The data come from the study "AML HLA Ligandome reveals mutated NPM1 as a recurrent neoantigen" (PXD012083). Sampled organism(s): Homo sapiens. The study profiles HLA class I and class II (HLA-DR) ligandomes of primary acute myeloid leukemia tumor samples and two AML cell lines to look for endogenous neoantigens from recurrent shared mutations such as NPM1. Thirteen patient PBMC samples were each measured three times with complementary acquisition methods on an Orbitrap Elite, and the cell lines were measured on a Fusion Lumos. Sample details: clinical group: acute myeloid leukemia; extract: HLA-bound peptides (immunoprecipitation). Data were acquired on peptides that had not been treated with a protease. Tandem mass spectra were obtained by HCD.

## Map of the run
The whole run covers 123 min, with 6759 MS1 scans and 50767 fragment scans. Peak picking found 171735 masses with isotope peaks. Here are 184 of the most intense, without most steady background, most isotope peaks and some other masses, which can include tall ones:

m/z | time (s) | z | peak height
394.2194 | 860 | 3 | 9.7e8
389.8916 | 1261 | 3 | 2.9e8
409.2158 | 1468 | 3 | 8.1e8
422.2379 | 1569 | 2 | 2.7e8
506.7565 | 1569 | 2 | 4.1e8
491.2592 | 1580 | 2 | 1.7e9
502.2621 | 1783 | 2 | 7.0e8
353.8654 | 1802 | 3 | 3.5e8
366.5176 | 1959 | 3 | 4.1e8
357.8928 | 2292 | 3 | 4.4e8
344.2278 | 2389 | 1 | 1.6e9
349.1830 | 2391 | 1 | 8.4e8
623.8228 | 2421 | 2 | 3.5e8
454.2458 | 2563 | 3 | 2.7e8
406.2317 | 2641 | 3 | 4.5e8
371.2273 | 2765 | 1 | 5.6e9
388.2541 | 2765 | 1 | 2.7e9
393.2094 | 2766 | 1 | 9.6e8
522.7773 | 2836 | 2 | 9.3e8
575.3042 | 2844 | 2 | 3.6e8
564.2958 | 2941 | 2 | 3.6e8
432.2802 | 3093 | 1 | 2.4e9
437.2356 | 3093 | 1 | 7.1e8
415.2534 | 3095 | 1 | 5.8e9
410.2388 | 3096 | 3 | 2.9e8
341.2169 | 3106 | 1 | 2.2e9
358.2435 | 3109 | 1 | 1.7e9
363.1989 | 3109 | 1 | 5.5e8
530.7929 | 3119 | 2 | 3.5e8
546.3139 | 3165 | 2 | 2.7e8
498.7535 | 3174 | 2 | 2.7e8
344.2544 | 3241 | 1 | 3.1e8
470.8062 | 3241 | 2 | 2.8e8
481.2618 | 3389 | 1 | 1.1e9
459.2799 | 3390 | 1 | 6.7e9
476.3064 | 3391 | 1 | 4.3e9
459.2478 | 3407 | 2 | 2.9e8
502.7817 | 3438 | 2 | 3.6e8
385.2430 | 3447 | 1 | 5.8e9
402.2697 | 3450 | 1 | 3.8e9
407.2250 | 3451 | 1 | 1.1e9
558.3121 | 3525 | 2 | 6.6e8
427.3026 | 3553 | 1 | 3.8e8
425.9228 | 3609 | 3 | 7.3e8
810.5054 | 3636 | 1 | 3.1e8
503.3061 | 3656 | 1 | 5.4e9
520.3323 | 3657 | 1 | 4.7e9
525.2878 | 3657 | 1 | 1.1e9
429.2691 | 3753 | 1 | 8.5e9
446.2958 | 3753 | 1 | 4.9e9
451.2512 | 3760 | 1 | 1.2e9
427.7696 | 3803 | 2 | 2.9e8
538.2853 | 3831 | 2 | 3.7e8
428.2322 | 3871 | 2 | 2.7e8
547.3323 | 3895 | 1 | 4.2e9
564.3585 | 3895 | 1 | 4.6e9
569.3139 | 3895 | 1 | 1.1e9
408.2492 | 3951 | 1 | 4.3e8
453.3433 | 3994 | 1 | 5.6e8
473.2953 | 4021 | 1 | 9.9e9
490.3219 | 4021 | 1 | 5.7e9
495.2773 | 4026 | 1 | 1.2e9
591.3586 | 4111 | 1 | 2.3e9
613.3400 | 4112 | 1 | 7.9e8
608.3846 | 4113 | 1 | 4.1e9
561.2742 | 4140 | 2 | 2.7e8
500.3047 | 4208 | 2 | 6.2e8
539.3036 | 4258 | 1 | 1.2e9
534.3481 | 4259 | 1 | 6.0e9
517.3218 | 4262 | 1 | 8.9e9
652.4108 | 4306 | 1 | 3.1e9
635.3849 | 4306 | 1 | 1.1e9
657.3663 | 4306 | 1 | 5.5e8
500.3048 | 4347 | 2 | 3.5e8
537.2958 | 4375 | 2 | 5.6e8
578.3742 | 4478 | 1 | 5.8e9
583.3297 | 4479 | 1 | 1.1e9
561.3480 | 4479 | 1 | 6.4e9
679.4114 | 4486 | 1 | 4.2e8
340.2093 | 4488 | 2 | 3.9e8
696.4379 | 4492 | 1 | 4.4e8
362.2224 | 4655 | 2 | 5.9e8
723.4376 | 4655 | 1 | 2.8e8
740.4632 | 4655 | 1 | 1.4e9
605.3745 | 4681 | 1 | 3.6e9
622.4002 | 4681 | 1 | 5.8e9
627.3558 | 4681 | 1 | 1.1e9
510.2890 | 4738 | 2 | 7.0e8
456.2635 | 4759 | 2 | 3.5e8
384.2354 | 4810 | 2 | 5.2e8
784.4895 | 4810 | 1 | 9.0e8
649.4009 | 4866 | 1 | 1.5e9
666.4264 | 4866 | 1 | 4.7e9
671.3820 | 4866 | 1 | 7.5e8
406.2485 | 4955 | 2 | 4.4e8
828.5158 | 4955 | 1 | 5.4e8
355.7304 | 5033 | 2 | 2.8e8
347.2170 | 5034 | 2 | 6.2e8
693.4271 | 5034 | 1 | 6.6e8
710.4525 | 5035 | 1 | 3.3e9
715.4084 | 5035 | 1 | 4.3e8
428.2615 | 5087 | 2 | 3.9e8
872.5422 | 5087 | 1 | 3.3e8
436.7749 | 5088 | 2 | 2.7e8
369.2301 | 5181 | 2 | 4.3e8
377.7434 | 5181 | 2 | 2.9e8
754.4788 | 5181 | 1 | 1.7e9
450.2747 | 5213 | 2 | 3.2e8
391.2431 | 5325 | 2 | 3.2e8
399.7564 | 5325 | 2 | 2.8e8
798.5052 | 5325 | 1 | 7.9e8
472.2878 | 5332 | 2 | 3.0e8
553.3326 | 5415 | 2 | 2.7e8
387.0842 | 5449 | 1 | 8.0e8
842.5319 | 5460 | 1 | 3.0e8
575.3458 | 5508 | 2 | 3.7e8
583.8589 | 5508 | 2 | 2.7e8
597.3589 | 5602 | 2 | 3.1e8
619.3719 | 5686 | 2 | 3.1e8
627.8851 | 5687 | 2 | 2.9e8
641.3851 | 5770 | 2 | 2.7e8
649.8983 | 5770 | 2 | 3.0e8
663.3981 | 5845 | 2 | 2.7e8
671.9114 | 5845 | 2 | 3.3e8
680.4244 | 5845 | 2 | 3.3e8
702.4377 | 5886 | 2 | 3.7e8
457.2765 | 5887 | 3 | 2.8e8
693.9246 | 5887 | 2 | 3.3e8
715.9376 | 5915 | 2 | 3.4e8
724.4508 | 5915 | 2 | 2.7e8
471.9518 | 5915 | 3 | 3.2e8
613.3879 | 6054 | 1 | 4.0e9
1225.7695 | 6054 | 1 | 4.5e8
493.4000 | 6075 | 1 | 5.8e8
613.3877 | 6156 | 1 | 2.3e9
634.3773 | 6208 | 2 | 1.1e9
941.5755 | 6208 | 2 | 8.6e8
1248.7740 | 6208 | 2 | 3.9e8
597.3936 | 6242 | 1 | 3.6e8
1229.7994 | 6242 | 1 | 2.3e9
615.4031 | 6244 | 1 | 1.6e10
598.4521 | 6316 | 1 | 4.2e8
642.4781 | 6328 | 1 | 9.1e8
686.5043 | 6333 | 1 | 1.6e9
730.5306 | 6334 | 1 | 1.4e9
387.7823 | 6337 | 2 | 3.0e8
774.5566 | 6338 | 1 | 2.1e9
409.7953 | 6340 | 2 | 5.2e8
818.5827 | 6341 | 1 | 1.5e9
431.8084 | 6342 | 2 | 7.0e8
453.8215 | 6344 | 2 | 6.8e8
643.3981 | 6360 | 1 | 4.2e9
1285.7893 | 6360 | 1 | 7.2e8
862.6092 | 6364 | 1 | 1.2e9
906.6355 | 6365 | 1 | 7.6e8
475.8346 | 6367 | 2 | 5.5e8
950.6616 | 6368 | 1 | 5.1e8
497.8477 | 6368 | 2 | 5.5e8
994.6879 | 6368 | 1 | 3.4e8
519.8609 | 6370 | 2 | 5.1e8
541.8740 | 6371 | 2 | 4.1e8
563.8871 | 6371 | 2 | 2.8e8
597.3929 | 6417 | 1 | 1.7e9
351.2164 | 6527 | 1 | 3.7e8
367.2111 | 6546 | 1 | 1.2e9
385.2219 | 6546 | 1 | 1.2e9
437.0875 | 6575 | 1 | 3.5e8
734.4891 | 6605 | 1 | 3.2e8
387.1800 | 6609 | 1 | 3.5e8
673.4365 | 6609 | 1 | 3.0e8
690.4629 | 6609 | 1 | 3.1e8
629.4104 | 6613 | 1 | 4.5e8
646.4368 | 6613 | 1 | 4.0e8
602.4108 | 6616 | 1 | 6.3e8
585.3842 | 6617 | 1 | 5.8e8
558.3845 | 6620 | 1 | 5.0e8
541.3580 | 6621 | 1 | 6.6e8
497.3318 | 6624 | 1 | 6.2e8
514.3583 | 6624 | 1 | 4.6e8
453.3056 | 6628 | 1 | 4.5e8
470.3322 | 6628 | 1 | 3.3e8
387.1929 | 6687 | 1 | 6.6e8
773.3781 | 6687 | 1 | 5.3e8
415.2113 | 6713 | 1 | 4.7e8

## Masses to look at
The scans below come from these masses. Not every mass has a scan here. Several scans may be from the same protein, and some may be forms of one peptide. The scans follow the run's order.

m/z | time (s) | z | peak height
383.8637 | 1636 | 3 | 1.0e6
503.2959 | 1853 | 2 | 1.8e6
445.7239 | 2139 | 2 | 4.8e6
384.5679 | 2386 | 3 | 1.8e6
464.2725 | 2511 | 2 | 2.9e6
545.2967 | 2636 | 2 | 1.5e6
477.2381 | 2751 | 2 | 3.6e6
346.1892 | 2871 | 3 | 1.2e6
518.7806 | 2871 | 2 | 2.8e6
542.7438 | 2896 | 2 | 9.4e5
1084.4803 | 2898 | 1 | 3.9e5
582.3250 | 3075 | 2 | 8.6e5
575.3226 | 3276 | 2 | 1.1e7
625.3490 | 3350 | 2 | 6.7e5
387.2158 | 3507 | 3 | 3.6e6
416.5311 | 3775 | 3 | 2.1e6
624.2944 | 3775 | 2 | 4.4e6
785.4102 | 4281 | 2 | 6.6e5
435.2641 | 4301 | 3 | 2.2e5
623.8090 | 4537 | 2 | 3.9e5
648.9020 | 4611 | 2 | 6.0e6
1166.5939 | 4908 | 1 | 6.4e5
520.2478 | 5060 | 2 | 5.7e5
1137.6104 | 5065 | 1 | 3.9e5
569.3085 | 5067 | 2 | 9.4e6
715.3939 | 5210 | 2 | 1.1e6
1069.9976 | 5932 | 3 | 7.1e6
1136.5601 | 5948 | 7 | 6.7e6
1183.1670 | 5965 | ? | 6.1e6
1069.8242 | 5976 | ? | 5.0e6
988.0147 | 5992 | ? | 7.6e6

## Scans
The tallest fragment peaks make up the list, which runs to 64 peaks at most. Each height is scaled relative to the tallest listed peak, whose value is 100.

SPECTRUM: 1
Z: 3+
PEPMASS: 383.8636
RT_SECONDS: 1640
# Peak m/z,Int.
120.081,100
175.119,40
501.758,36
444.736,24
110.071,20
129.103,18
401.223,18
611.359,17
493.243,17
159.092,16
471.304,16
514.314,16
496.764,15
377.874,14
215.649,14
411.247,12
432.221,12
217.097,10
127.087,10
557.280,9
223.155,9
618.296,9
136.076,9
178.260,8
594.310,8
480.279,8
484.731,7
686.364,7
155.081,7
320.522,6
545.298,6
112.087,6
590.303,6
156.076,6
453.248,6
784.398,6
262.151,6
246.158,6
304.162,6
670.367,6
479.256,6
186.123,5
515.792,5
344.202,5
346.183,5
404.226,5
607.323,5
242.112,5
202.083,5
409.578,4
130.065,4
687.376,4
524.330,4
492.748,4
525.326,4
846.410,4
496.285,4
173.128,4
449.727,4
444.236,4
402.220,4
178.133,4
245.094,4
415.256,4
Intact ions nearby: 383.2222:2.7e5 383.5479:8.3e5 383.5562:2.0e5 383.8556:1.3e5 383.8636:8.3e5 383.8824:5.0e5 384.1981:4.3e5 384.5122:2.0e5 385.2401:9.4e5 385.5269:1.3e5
Sequence: FNSNLNRER
Posterior probability: 99%
Source protein: PHD finger protein 10 (PHF10, Q8WUB8)
Labelled peaks:
mz,ion
120.081,imm(F)
175.119,y1
501.758,y8 2+
444.736,y7 2+
401.223,y6 2+
493.243,y8-NH3 2+
557.280,y4-NH3
112.087,imm(R-NH3)
784.398,y6-NH3
304.162,y2
670.367,y5-NH3
344.202,y5 2+
202.083,internal-NS
492.748,y8-H2O 2+
245.094,b2-NH3

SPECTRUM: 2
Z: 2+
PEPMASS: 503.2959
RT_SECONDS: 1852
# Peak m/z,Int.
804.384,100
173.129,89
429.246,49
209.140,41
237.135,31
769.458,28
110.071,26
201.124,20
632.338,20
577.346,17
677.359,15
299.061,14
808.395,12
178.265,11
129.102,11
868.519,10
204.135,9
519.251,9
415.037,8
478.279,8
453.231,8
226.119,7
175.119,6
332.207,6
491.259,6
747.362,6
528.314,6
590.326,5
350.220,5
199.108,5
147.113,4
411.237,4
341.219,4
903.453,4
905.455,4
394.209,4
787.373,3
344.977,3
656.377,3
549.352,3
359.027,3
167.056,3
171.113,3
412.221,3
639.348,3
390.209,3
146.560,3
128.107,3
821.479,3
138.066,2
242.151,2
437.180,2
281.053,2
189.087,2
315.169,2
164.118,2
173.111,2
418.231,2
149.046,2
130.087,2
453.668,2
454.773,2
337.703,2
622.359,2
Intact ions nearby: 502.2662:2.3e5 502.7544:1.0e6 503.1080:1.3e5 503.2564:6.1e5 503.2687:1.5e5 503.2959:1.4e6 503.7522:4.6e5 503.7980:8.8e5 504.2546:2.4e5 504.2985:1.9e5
Sequence: HVIQVPQGK
Posterior probability: 99%
Source protein: PHD finger protein 10 (PHF10, Q8WUB8)
Labelled peaks:
mz,ion
429.246,y4
209.140,a2
237.135,b2
769.458,y7
110.071,imm(H)
577.346,b5
129.102,y1-H2O
868.519,y8
204.135,y2
478.279,b4
332.207,b3-H2O
528.314,y5
350.220,b3
147.113,y1
411.237,y4-H2O
341.219,internal-VIQ
656.377,y6
549.352,a5
412.221,y4-NH3
639.348,y6-NH3
315.169,y3-NH3
130.087,y1-NH3
337.703,b6 2+
Probable second peptide in the scan: TVGDINTER, charge 2, m/z 502.75; its peaks: y1 175.119, b2 201.124, y4 519.251, y5 632.338, y6 747.362, y7 804.384, y8 903.453

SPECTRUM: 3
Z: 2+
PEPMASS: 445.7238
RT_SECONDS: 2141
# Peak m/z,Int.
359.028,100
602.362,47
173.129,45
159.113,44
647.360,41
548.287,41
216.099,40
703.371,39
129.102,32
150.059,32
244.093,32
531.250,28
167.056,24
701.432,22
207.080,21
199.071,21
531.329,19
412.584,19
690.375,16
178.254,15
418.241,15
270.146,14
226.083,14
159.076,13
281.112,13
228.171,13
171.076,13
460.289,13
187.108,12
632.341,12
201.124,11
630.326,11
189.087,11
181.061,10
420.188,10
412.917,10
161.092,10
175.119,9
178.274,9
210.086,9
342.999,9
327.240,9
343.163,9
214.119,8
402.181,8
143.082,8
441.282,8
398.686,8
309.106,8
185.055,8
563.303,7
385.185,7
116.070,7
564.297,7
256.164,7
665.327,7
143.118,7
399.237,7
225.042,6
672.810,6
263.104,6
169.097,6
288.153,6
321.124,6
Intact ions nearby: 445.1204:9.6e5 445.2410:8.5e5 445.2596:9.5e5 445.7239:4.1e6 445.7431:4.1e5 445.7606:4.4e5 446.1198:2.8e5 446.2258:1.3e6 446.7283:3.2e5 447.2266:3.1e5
Sequence: NEVKVNGM
Posterior probability: 99%
Source protein: DNA repair protein REV1 (REV1, Q9UBZ9)
Labelled peaks:
mz,ion
647.360,y6
548.287,y5
216.099,a2
150.059,y1
244.093,b2
207.080,y2
226.083,b2-H2O
630.326,y6-NH3
420.188,y4
327.240,internal-VKV
343.163,b3
402.181,y4-H2O
441.282,internal-VKVN
399.237,internal-KVNG
321.124,y3

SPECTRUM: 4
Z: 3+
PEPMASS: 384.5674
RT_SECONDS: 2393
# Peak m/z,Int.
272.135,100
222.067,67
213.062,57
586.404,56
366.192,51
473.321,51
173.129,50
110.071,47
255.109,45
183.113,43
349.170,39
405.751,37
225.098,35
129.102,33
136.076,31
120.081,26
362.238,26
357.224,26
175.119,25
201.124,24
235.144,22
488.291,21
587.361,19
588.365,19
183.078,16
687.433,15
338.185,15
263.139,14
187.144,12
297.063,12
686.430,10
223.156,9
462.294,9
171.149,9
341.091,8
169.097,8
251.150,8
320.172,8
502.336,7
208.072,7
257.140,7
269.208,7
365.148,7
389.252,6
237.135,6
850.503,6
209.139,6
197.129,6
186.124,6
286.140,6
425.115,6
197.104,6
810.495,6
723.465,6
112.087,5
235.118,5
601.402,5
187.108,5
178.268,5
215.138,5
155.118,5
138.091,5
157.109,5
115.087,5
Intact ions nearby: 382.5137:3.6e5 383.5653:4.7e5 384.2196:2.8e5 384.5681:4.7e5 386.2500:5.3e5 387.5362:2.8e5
Sequence: EVISHIGKLR
Posterior probability: 99%
Source protein: Syntaxin-18 (STX18, Q9P2W9)
Labelled peaks:
mz,ion
586.404,y5
473.321,y4
110.071,imm(H)
405.751,y7 2+
362.238,y6 2+
175.119,y1
201.124,a2
338.185,internal-ISH
462.294,y8 2+
320.172,internal-ISH-H2O
810.495,y7
723.465,y6
112.087,imm(R-NH3)
157.109,y1-H2O

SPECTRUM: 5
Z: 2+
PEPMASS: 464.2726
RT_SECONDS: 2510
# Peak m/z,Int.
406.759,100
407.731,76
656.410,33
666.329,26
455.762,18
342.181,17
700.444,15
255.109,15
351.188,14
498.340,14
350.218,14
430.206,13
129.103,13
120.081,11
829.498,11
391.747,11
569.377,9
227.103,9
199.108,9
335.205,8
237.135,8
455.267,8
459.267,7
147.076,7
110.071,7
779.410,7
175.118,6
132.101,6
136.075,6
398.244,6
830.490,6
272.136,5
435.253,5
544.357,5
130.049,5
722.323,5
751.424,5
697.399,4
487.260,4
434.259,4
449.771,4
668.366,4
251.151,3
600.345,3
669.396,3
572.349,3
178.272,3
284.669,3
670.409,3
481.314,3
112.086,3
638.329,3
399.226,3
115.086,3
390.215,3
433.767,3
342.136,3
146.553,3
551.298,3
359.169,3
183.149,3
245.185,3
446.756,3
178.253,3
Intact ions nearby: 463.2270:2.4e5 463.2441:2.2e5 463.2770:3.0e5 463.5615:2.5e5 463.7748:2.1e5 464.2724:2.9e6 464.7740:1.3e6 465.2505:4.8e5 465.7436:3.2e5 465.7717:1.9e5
Sequence: DRSAPRIL
Posterior probability: 99%
Source protein: Protein MTSS 2 (MTSS2, Q765P7)
Labelled peaks:
mz,ion
406.759,y7 2+
656.410,y6
666.329,b6-NH3
455.762,precursor-NH3 2+
342.181,b6 2+
255.109,b2-NH3
498.340,y4
430.206,b4
569.377,y5
455.267,precursor-H2O 2+
779.410,b7-NH3
132.101,y1
398.244,y7-NH3 2+
272.136,b2
481.314,y4-NH3
112.086,imm(R-NH3)
390.215,b7-NH3 2+
342.136,b3-NH3
359.169,b3
245.185,y2

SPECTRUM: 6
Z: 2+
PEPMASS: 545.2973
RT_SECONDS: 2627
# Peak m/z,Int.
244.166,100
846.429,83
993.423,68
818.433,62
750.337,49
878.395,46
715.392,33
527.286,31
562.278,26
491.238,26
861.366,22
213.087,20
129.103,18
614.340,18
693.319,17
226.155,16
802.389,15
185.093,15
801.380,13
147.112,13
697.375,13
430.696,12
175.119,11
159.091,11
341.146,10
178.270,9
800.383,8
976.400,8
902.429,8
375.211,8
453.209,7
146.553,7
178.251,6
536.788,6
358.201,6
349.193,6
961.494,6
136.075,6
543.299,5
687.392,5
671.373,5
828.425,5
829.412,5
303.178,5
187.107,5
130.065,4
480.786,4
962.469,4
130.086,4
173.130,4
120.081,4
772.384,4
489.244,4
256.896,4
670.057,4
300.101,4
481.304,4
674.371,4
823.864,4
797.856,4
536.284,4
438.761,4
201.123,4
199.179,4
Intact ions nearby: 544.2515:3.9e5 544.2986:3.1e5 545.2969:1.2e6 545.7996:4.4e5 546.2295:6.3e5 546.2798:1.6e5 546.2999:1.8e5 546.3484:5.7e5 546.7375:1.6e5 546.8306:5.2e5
Sequence: KVM(ox)EWRPK
Posterior probability: 60%
Next best: another sequence or form - 40%
Source protein: Protein CC2D2B (CC2D2B, Q6DHV5), if the peptide is right
Labelled peaks:
mz,ion
244.166,y2
846.429,b6
818.433,a6
715.392,y5
129.103,y1-H2O
226.155,y2-H2O
147.112,y1
697.375,y5-H2O
159.091,imm(W)
375.211,b3
536.788,precursor-NH3 2+
358.201,y5 2+
349.193,y5-H2O 2+
961.494,y7
828.425,b6-H2O
829.412,b6-NH3
130.086,y1-NH3
536.284,precursor-H2O 2+

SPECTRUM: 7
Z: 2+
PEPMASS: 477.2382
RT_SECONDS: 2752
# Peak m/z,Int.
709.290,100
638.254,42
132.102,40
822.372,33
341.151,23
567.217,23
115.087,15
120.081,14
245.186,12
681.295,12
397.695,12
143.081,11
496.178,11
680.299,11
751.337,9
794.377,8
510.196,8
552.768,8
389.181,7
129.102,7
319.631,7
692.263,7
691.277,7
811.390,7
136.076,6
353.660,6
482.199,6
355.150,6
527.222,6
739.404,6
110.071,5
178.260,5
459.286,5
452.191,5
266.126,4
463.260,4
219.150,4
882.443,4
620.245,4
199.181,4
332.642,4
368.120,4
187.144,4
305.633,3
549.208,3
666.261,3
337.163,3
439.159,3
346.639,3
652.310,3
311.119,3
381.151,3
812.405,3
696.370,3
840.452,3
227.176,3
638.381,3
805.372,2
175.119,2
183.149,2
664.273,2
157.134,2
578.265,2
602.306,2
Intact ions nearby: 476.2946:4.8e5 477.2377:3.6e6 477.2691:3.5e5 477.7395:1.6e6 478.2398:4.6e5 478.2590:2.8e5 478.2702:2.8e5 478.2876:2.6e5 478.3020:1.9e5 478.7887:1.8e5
Sequence: AADDHQALI
Posterior probability: 99%
Source protein: DDB1- and CUL4-associated factor 7 (DCAF7, P61962)
Labelled peaks:
mz,ion
709.290,b7
638.254,b6
132.102,y1
822.372,b8
115.087,a2
245.186,y2
681.295,a7
143.081,b2
496.178,internal-DDHQ
794.377,y7-NH3
510.196,b5
319.631,b6 2+
692.263,b7-NH3
691.277,b7-H2O
811.390,y7
482.199,a5
355.150,b7 2+
110.071,imm(H)
452.191,internal-DHQA
266.126,internal-HQ
882.443,y8
620.245,b6-H2O
368.120,internal-DDH
337.163,internal-HQA
439.159,internal-ADDH
346.639,b7-NH3 2+
311.119,b6-NH3 2+
381.151,internal-DHQ
696.370,y6
227.176,y2-H2O

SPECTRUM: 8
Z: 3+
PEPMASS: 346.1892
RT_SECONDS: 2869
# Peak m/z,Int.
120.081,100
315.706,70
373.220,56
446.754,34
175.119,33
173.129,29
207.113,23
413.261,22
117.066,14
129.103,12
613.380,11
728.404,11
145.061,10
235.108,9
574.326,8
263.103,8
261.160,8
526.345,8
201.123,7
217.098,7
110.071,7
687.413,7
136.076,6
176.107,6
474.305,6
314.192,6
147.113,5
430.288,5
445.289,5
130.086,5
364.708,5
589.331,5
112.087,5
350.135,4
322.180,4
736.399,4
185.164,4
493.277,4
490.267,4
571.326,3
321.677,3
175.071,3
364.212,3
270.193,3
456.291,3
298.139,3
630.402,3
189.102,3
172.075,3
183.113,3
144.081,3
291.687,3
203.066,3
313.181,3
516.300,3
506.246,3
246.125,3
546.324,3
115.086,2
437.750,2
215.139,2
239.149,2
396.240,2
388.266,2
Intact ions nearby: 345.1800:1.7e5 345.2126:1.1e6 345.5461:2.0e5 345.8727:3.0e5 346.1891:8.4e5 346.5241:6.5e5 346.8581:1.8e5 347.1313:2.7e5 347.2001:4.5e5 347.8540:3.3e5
Sequence: GSFDSIVRR
Posterior probability: 99%
Source protein: 3-ketodihydrosphingosine reductase (KDSR, Q06136)
Labelled peaks:
mz,ion
120.081,imm(F)
315.706,y5 2+
373.220,y6 2+
446.754,y7 2+
175.119,y1
173.129,internal-SI-CO
207.113,internal-SF-CO
413.261,y3-NH3
117.066,a2
613.380,y5-NH3
728.404,y6-NH3
145.061,b2
235.108,internal-SF
263.103,internal-FD
526.345,y4-NH3
201.123,internal-SI
217.098,internal-SF-H2O
314.192,y2-NH3
430.288,y3
364.708,y6-NH3 2+
112.087,imm(R-NH3)
350.135,internal-SFD
490.267,y8 2+
175.071,internal-DS-CO
364.212,y6-H2O 2+
456.291,internal-SIVR
630.402,y5
183.113,internal-SI-H2O
203.066,internal-DS
437.750,y7-H2O 2+

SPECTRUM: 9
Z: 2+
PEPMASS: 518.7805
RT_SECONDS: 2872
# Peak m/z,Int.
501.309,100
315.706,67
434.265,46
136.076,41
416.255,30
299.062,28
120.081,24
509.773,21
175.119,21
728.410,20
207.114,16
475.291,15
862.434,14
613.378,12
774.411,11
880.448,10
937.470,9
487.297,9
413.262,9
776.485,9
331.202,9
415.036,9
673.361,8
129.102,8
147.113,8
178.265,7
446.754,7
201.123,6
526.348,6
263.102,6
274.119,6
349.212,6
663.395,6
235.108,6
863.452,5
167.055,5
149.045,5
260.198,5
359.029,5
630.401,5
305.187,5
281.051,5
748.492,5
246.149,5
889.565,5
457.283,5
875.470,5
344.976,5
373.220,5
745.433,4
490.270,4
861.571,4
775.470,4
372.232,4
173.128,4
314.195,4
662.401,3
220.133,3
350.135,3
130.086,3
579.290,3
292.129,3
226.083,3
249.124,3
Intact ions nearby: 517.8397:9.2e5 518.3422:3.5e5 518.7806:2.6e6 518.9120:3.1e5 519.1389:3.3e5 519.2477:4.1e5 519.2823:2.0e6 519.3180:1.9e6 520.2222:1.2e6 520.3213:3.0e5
Same neutral mass as scan 8, in a different charge state and at about the same time. Recurring here: scan 8's y1, y5, y5 2+, y6 2+, y7 2+ and y8 2+.
Sequence: GSFDSIVRR
Posterior probability: 99%
Source protein: 3-ketodihydrosphingosine reductase (KDSR, Q06136)
Labelled peaks:
mz,ion
315.706,y5 2+
120.081,imm(F)
509.773,precursor-H2O 2+
175.119,y1
728.410,y6-NH3
613.378,y5-NH3
413.262,y3-NH3
446.754,y7 2+
526.348,y4-NH3
274.119,b3-H2O
630.401,y5
875.470,y7-NH3
373.220,y6 2+
745.433,y6
490.270,y8 2+
314.195,y2-NH3
350.135,internal-SFD
292.129,b3

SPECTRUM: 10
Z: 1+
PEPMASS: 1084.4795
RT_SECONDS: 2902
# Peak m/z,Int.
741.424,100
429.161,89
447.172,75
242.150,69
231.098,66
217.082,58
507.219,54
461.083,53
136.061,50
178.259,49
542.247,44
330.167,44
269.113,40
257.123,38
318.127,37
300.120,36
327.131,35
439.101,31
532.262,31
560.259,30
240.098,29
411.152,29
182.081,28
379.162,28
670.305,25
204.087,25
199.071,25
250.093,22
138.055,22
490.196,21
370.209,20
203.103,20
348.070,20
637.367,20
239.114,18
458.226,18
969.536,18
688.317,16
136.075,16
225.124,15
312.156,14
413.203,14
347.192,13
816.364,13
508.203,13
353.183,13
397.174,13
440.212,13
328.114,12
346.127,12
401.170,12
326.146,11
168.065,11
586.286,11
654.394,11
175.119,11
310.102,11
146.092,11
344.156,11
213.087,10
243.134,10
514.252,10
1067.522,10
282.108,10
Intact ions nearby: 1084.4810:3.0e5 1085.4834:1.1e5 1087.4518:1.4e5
Sequence: TESELQQSY
Posterior probability: 99%
Source protein: Zinc finger ZZ-type and EF-hand domain-containing protein 1 (ZZEF1, O43149)
Labelled peaks:
mz,ion
429.161,b4-H2O
447.172,b4
231.098,b2
507.219,y4-H2O
542.247,b5-H2O
330.167,internal-SEL
269.113,y2
318.127,b3
532.262,a5
560.259,b5
182.081,y1
379.162,y3-H2O
670.305,b6-H2O
370.209,internal-LQQ
203.103,a2
458.226,internal-SELQ
688.317,b6
136.075,imm(Y)
312.156,internal-SEL-H2O
816.364,b7
508.203,y4-NH3
397.174,y3
326.146,internal-QQS-H2O
344.156,internal-QQS

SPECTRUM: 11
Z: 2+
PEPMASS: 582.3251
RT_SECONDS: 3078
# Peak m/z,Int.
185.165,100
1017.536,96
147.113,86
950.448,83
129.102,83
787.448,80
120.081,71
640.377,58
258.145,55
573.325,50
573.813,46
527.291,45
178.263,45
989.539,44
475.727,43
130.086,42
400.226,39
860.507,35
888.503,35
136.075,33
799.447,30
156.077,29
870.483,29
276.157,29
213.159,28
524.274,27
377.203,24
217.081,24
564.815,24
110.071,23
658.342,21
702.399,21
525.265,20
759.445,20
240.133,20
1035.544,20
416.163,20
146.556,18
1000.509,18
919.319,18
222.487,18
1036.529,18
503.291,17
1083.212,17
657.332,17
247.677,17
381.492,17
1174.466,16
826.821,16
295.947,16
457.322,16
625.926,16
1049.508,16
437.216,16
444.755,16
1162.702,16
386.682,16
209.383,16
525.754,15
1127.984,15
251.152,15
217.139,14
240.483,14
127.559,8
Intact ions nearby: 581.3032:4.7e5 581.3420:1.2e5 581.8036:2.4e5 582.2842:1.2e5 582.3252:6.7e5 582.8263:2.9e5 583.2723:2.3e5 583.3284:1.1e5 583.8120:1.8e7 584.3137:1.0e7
Sequence: RLQEIFTEK
Posterior probability: 95%
Source protein: Syntaxin-18 (STX18, Q9P2W9)
Labelled peaks:
mz,ion
1017.536,b8
147.113,y1
129.102,y1-H2O
787.448,b6
120.081,imm(F)
640.377,b5
258.145,y2-H2O
573.325,precursor-H2O 2+
573.813,precursor-NH3 2+
527.291,b4
989.539,y8-H2O
130.086,y1-NH3
888.503,b7
870.483,b7-H2O
276.157,y2
524.274,y4
377.203,y3
1000.509,b8-NH3
444.755,b7 2+

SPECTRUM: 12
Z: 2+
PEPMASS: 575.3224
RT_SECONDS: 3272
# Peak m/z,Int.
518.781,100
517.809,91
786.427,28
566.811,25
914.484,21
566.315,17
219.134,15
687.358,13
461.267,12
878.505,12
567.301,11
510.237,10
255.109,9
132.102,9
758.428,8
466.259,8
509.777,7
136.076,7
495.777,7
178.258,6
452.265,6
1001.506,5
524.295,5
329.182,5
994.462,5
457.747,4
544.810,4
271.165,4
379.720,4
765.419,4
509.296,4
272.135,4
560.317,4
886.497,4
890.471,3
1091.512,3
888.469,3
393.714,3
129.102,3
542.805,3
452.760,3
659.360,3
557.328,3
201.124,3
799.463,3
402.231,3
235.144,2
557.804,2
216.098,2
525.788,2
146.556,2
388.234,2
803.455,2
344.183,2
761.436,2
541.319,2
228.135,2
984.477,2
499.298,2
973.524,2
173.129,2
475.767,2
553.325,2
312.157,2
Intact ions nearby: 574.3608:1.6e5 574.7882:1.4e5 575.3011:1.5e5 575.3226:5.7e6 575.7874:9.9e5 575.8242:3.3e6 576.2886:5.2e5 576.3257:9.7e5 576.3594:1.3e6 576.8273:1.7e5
Sequence: DRIRYVQSL
Posterior probability: 99%
Source protein: Stomatin-like protein 2, mitochondrial (STOML2, Q9UJZ1)
Labelled peaks:
mz,ion
517.809,y8 2+
786.427,b6-NH3
566.811,precursor-NH3 2+
914.484,b7-NH3
566.315,precursor-H2O 2+
219.134,y2
687.358,b5-NH3
878.505,y7
255.109,b2-NH3
132.102,y1
466.259,b7 2+
509.777,b8 2+
136.076,imm(Y)
1001.506,b8-NH3
524.295,b4-NH3
329.182,y3-H2O
457.747,b7-NH3 2+
271.165,b4 2+
765.419,y6
509.296,y8-NH3 2+
272.135,b2
393.714,b6-NH3 2+
201.124,y2-H2O
402.231,b6 2+
216.098,internal-QS
803.455,b6
344.183,b5-NH3 2+
541.319,b4
228.135,internal-VQ

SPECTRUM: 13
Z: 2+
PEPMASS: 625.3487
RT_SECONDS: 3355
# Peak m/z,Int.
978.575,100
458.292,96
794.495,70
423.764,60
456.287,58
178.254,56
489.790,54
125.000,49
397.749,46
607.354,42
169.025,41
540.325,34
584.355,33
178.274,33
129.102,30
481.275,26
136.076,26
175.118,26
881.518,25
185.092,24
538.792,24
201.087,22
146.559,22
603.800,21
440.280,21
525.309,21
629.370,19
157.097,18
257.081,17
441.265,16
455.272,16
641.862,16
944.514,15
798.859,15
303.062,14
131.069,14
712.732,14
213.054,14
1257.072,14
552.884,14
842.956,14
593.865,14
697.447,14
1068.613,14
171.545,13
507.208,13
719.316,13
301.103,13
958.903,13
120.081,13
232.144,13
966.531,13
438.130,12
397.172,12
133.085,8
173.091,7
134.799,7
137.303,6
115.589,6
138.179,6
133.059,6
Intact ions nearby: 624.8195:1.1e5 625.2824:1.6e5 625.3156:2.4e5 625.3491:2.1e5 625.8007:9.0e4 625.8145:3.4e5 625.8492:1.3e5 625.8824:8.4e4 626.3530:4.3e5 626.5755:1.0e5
Sequence: EAAPSPLQPALR
Posterior probability: 99%
Source protein: Splicing factor YJU2 (YJU2, Q9BW85)
Labelled peaks:
mz,ion
978.575,y9
794.495,y7
456.287,y4
489.790,y9 2+
397.749,y7 2+
584.355,y5
481.275,y9-NH3 2+
175.118,y1
881.518,y8
201.087,b2
525.309,y10 2+
441.265,y8 2+
697.447,y6
173.091,a2

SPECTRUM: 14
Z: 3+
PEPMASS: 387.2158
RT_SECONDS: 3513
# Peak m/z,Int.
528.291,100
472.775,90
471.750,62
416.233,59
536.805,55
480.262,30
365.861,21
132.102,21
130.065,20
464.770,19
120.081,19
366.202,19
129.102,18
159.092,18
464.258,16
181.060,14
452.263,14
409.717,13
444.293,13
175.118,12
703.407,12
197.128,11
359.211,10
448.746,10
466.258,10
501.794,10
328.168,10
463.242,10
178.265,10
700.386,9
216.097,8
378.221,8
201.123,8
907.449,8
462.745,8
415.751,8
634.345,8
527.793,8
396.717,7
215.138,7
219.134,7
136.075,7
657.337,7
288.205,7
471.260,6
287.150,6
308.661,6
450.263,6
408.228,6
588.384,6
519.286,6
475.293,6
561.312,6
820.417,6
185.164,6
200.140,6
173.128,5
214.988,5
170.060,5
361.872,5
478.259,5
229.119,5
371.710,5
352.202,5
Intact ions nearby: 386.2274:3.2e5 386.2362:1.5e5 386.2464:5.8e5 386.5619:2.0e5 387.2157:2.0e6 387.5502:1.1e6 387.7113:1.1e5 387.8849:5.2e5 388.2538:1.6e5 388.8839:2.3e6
Sequence: SQNLRRWSL
Posterior probability: 99%
Source protein: Rab-like protein 3 (RABL3, Q5HYI8)
Labelled peaks:
mz,ion
528.291,y8-NH3 2+
472.775,y7 2+
536.805,y8 2+
132.102,y1
159.092,imm(W)
464.258,y7-NH3 2+
359.211,y5 2+
700.386,y5-NH3
216.097,b2
378.221,b6 2+
201.123,y2-H2O
462.745,b7-NH3 2+
415.751,y6 2+
527.793,y8-H2O 2+
219.134,y2
471.260,b7 2+
561.312,y4

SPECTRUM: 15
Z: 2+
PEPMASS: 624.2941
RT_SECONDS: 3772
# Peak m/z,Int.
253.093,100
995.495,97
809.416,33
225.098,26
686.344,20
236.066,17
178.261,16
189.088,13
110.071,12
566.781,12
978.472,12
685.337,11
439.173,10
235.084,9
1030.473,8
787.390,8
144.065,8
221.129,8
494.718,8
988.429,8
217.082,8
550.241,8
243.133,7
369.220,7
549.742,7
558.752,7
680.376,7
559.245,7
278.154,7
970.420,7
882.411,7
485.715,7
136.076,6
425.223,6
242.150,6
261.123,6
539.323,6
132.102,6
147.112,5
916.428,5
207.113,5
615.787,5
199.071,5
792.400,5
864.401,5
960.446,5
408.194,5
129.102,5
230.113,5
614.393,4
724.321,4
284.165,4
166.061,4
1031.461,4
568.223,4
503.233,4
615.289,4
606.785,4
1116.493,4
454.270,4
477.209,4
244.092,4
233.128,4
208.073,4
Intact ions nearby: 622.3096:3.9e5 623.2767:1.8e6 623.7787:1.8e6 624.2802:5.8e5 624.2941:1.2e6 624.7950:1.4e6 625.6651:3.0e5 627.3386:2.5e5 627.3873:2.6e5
Sequence: DHWERYTQL
Posterior probability: 99%
Source protein: Major histocompatibility complex class I-related protein 1 (MR1, Q95460)
Labelled peaks:
mz,ion
253.093,b2
995.495,y7
809.416,y6
225.098,a2
110.071,imm(H)
566.781,y8 2+
978.472,y7-NH3
439.173,b3
235.084,b2-H2O
494.718,b7 2+
988.429,b7
550.241,b8-NH3 2+
243.133,y2-NH3
549.742,b8-H2O 2+
558.752,b8 2+
680.376,y5
970.420,b7-H2O
485.715,b7-H2O 2+
136.076,imm(Y)
242.150,y2-H2O
132.102,y1
615.787,precursor-NH3 2+
230.113,internal-TQ
724.321,b5
568.223,b4
615.289,precursor-H2O 2+
1116.493,b8

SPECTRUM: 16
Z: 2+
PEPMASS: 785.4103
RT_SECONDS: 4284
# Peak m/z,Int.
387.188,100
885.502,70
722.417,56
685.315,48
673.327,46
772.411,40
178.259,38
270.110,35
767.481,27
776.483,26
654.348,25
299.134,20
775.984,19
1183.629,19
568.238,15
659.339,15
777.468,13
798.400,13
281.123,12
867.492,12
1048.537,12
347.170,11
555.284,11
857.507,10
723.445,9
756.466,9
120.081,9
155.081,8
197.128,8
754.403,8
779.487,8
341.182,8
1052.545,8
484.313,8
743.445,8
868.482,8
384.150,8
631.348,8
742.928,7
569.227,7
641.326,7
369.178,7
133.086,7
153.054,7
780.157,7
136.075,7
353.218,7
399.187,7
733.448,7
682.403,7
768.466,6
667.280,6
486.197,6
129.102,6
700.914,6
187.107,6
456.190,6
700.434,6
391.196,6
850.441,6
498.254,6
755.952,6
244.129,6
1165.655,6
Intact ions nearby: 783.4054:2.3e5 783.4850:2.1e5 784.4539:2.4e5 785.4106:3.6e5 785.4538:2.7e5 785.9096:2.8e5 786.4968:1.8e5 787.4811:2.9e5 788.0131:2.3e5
Sequence: KDSNTILLPSNPGDV
Posterior probability: 90%
Source protein: Stomatin-like protein 2, mitochondrial (STOML2, Q9UJZ1)
Labelled peaks:
mz,ion
387.188,y4
885.502,b8
685.315,y7
772.411,b7
270.110,internal-PGD
299.134,internal-PSN
1183.629,b11
568.238,internal-PSNPGD
659.339,b6
798.400,y8
281.123,internal-PSN-H2O
867.492,b8-H2O
857.507,a8
754.403,b7-H2O
868.482,b8-NH3
384.150,internal-NPGD
641.326,b6-H2O
369.178,y4-H2O
244.129,b2

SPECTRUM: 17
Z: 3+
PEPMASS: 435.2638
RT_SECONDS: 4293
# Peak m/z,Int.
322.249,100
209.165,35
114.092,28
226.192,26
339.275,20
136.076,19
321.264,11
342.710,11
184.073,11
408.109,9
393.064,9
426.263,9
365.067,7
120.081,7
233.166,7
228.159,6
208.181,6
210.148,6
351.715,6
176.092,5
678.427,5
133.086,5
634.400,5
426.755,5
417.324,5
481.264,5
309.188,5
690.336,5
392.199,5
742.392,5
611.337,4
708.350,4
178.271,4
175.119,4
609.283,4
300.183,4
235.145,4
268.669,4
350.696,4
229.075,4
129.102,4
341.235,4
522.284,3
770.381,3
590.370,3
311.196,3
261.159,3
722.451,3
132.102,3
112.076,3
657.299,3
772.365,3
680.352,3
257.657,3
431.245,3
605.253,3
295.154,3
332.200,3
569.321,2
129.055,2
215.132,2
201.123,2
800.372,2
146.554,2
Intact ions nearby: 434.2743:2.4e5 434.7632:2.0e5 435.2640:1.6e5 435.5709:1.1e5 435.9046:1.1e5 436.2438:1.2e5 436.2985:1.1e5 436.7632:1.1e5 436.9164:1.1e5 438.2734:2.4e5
Sequence: no confident match

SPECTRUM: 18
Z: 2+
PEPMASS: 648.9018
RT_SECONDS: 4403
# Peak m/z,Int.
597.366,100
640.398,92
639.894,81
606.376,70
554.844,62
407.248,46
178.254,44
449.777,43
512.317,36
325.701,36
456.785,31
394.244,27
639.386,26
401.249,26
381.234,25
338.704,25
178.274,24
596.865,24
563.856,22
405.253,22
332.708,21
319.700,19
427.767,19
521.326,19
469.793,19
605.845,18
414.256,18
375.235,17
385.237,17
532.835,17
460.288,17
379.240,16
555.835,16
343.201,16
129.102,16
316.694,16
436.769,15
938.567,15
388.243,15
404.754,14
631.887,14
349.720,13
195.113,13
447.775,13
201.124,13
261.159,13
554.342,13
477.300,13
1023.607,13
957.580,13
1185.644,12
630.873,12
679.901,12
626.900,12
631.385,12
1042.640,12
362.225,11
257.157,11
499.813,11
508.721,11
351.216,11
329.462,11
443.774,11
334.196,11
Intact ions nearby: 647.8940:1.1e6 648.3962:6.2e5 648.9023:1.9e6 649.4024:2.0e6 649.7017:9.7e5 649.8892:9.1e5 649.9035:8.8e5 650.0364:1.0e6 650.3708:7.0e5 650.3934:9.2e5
Sequence: unknown

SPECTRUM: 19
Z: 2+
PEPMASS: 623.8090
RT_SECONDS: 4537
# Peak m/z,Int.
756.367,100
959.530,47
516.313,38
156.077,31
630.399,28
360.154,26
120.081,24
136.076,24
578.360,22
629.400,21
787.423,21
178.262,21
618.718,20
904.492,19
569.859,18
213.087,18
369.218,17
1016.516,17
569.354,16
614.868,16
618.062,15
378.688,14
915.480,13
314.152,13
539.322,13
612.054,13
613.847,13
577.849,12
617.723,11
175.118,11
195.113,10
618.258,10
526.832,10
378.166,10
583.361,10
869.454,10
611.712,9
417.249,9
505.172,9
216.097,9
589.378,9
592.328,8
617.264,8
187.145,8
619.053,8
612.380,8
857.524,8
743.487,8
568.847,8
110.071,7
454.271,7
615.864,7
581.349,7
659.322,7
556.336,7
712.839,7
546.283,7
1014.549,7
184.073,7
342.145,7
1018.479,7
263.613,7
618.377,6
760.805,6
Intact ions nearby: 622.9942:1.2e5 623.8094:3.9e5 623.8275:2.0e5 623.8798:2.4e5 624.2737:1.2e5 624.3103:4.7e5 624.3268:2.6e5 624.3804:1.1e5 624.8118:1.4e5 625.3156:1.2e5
Sequence: ETFLPYYTGR
Posterior probability: 99%
Source protein: ABC-type oligopeptide transporter ABCB9 (ABCB9, Q9NP78)
Labelled peaks:
mz,ion
756.367,y6
360.154,b3-H2O
120.081,imm(F)
136.076,imm(Y)
213.087,b2-H2O
1016.516,y8
378.688,y6 2+
175.118,y1
378.166,b3
869.454,y7
659.322,y5

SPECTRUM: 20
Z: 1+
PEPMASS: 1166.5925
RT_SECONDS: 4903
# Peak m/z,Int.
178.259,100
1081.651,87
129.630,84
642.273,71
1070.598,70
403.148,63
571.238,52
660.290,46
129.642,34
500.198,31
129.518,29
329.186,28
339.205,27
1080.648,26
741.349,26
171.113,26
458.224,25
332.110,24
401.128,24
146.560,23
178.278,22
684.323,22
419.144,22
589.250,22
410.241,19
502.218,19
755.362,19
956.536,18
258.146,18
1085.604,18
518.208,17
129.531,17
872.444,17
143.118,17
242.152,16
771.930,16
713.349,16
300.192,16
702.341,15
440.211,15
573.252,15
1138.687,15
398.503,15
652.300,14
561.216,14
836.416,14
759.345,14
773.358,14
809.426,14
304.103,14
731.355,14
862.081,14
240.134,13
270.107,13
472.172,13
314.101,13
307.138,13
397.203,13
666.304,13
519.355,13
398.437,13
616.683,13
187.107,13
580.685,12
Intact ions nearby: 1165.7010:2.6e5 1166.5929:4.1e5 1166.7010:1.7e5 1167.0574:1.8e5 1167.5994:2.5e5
Sequence: AVASEDSVLLY
Posterior probability: 99%
Source protein: Chromatin assembly factor 1 subunit B (CHAF1B, Q13112)
Labelled peaks:
mz,ion
642.273,b7-H2O
660.290,b7
329.186,b4
741.349,b8-H2O
171.113,b2
458.224,b5
872.444,b9
143.118,a2
242.152,b3
440.211,b5-H2O
573.252,b6
759.345,b8
731.355,a8

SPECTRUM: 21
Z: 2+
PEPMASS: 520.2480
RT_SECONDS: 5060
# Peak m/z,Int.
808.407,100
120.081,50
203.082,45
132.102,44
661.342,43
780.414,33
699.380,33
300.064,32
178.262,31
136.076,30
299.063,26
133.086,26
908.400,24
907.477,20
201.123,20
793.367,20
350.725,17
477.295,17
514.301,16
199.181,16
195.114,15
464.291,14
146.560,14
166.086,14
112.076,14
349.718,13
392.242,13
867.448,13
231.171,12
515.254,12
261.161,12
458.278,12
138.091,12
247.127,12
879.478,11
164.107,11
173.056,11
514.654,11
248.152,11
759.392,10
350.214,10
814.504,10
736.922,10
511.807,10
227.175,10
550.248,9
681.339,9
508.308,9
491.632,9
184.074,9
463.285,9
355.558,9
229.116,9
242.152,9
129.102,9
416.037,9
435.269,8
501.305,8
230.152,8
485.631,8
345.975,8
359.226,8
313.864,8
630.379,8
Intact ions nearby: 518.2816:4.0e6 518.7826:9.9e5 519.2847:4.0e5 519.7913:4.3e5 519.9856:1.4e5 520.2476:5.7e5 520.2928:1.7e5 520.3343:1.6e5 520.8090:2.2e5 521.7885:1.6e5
Sequence: DGSVRMFDL
Posterior probability: 99%
Source protein: DDB1- and CUL4-associated factor 7 (DCAF7, P61962)
Labelled peaks:
mz,ion
120.081,imm(F)
132.102,y1
780.414,y6
908.400,b8
793.367,b7
867.448,y7
515.254,b5
247.127,y2
173.056,b2
550.248,internal-RMFD
681.339,y5
229.116,y2-H2O

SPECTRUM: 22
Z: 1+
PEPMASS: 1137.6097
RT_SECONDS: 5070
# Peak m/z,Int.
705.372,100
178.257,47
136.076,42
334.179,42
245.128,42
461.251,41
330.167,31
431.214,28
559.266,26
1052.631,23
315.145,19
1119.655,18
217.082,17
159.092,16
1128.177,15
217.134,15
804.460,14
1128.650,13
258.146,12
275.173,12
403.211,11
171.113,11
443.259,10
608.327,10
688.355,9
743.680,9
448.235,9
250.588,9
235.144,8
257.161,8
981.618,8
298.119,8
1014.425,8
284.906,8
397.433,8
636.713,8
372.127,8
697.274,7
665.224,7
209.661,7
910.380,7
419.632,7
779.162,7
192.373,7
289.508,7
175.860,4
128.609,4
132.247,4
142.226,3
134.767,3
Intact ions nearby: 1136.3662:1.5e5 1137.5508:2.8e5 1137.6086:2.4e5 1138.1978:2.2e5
Sequence: AVYVPFWQK
Posterior probability: 99%
Source protein: Transcription termination factor 1 (TTF1, Q15361)
Labelled peaks:
mz,ion
705.372,y5
136.076,imm(Y)
334.179,b3
461.251,y3
559.266,internal-PFWQ
159.092,imm(W)
275.173,y2
171.113,b2
608.327,y4
688.355,y5-NH3
257.161,y2-H2O

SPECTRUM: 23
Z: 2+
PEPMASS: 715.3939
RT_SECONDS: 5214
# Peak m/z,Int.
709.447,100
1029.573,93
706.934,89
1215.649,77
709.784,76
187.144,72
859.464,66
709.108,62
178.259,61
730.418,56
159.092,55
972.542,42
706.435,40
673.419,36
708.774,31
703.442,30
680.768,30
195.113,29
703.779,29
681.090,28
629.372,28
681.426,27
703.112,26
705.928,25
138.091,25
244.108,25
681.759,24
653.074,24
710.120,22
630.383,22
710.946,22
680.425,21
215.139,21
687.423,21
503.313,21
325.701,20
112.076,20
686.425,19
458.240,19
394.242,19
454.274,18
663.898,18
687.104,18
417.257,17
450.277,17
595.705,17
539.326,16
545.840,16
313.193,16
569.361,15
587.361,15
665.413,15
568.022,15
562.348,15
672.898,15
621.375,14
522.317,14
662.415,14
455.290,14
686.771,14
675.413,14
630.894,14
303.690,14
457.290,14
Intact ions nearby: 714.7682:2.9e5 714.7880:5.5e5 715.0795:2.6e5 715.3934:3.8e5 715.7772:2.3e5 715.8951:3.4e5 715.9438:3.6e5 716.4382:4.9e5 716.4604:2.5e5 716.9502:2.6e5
Sequence: TIWGLETGQVLGR
Posterior probability: 99%
Source protein: DDB1- and CUL4-associated factor 7 (DCAF7, P61962)
Labelled peaks:
mz,ion
1029.573,y10
1215.649,y11
187.144,a2
859.464,y8
730.418,y7
159.092,imm(W)
972.542,y9
629.372,y6
215.139,b2
458.240,b4

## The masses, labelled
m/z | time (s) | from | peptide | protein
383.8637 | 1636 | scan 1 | FNSNLNRER | PHF10
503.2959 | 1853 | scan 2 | HVIQVPQGK | PHF10
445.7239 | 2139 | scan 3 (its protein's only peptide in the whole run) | NEVKVNGM | REV1 (rests on one peptide)
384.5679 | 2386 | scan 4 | EVISHIGKLR | STX18
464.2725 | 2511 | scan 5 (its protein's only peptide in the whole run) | DRSAPRIL | MTSS2 (rests on one peptide)
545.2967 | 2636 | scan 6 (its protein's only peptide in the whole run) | KVM(ox)EWRPK (uncertain) | CC2D2B, if the peptide is right (rests on one peptide)
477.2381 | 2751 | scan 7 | AADDHQALI | DCAF7
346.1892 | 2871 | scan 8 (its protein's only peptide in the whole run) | GSFDSIVRR | KDSR (rests on one peptide)
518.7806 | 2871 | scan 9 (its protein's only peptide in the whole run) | GSFDSIVRR | KDSR (rests on one peptide)
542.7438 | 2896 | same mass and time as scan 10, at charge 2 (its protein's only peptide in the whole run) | TESELQQSY | ZZEF1 (rests on one peptide)
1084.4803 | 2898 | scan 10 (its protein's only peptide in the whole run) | TESELQQSY | ZZEF1 (rests on one peptide)
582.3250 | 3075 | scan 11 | RLQEIFTEK | STX18
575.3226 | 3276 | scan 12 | DRIRYVQSL | STOML2
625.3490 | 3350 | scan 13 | EAAPSPLQPALR | YJU2
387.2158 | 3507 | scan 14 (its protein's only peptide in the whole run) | SQNLRRWSL | RABL3 (rests on one peptide)
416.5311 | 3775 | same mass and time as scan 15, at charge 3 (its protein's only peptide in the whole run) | DHWERYTQL | MR1 (rests on one peptide)
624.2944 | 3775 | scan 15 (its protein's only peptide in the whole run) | DHWERYTQL | MR1 (rests on one peptide)
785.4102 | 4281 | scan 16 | KDSNTILLPSNPGDV | STOML2
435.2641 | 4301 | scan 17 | unknown | -
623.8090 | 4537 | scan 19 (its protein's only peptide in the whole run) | ETFLPYYTGR | ABCB9 (rests on one peptide)
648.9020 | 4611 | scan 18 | unknown | -
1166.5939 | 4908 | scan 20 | AVASEDSVLLY | CHAF1B
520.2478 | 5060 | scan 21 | DGSVRMFDL | DCAF7
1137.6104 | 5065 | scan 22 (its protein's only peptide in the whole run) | AVYVPFWQK | TTF1 (rests on one peptide)
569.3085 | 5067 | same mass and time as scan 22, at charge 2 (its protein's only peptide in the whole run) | AVYVPFWQK | TTF1 (rests on one peptide)
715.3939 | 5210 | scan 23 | TIWGLETGQVLGR | DCAF7
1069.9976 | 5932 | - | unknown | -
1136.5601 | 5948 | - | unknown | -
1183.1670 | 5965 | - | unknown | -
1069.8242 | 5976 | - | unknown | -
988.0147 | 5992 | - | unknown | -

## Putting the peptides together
- Scans 1 and 2: 2 peptides of PHD finger protein 10 (PHF10, Q8WUB8). These scans cover residues 210-218 and 231-239 of its 498 residues.
- Scans 4 and 11: 2 peptides of Syntaxin-18 (STX18, Q9P2W9). These scans cover residues 55-64 and 265-273 of its 335 residues.
- Scans 7, 21 and 23: 3 peptides of DDB1- and CUL4-associated factor 7 (DCAF7, P61962). These scans cover residues 146-158, 198-206 and 285-293 of its 342 residues.
- Scans 12 and 16: 2 peptides of Stomatin-like protein 2, mitochondrial (STOML2, Q9UJZ1). These scans cover residues 71-79 and 291-305 of its 356 residues.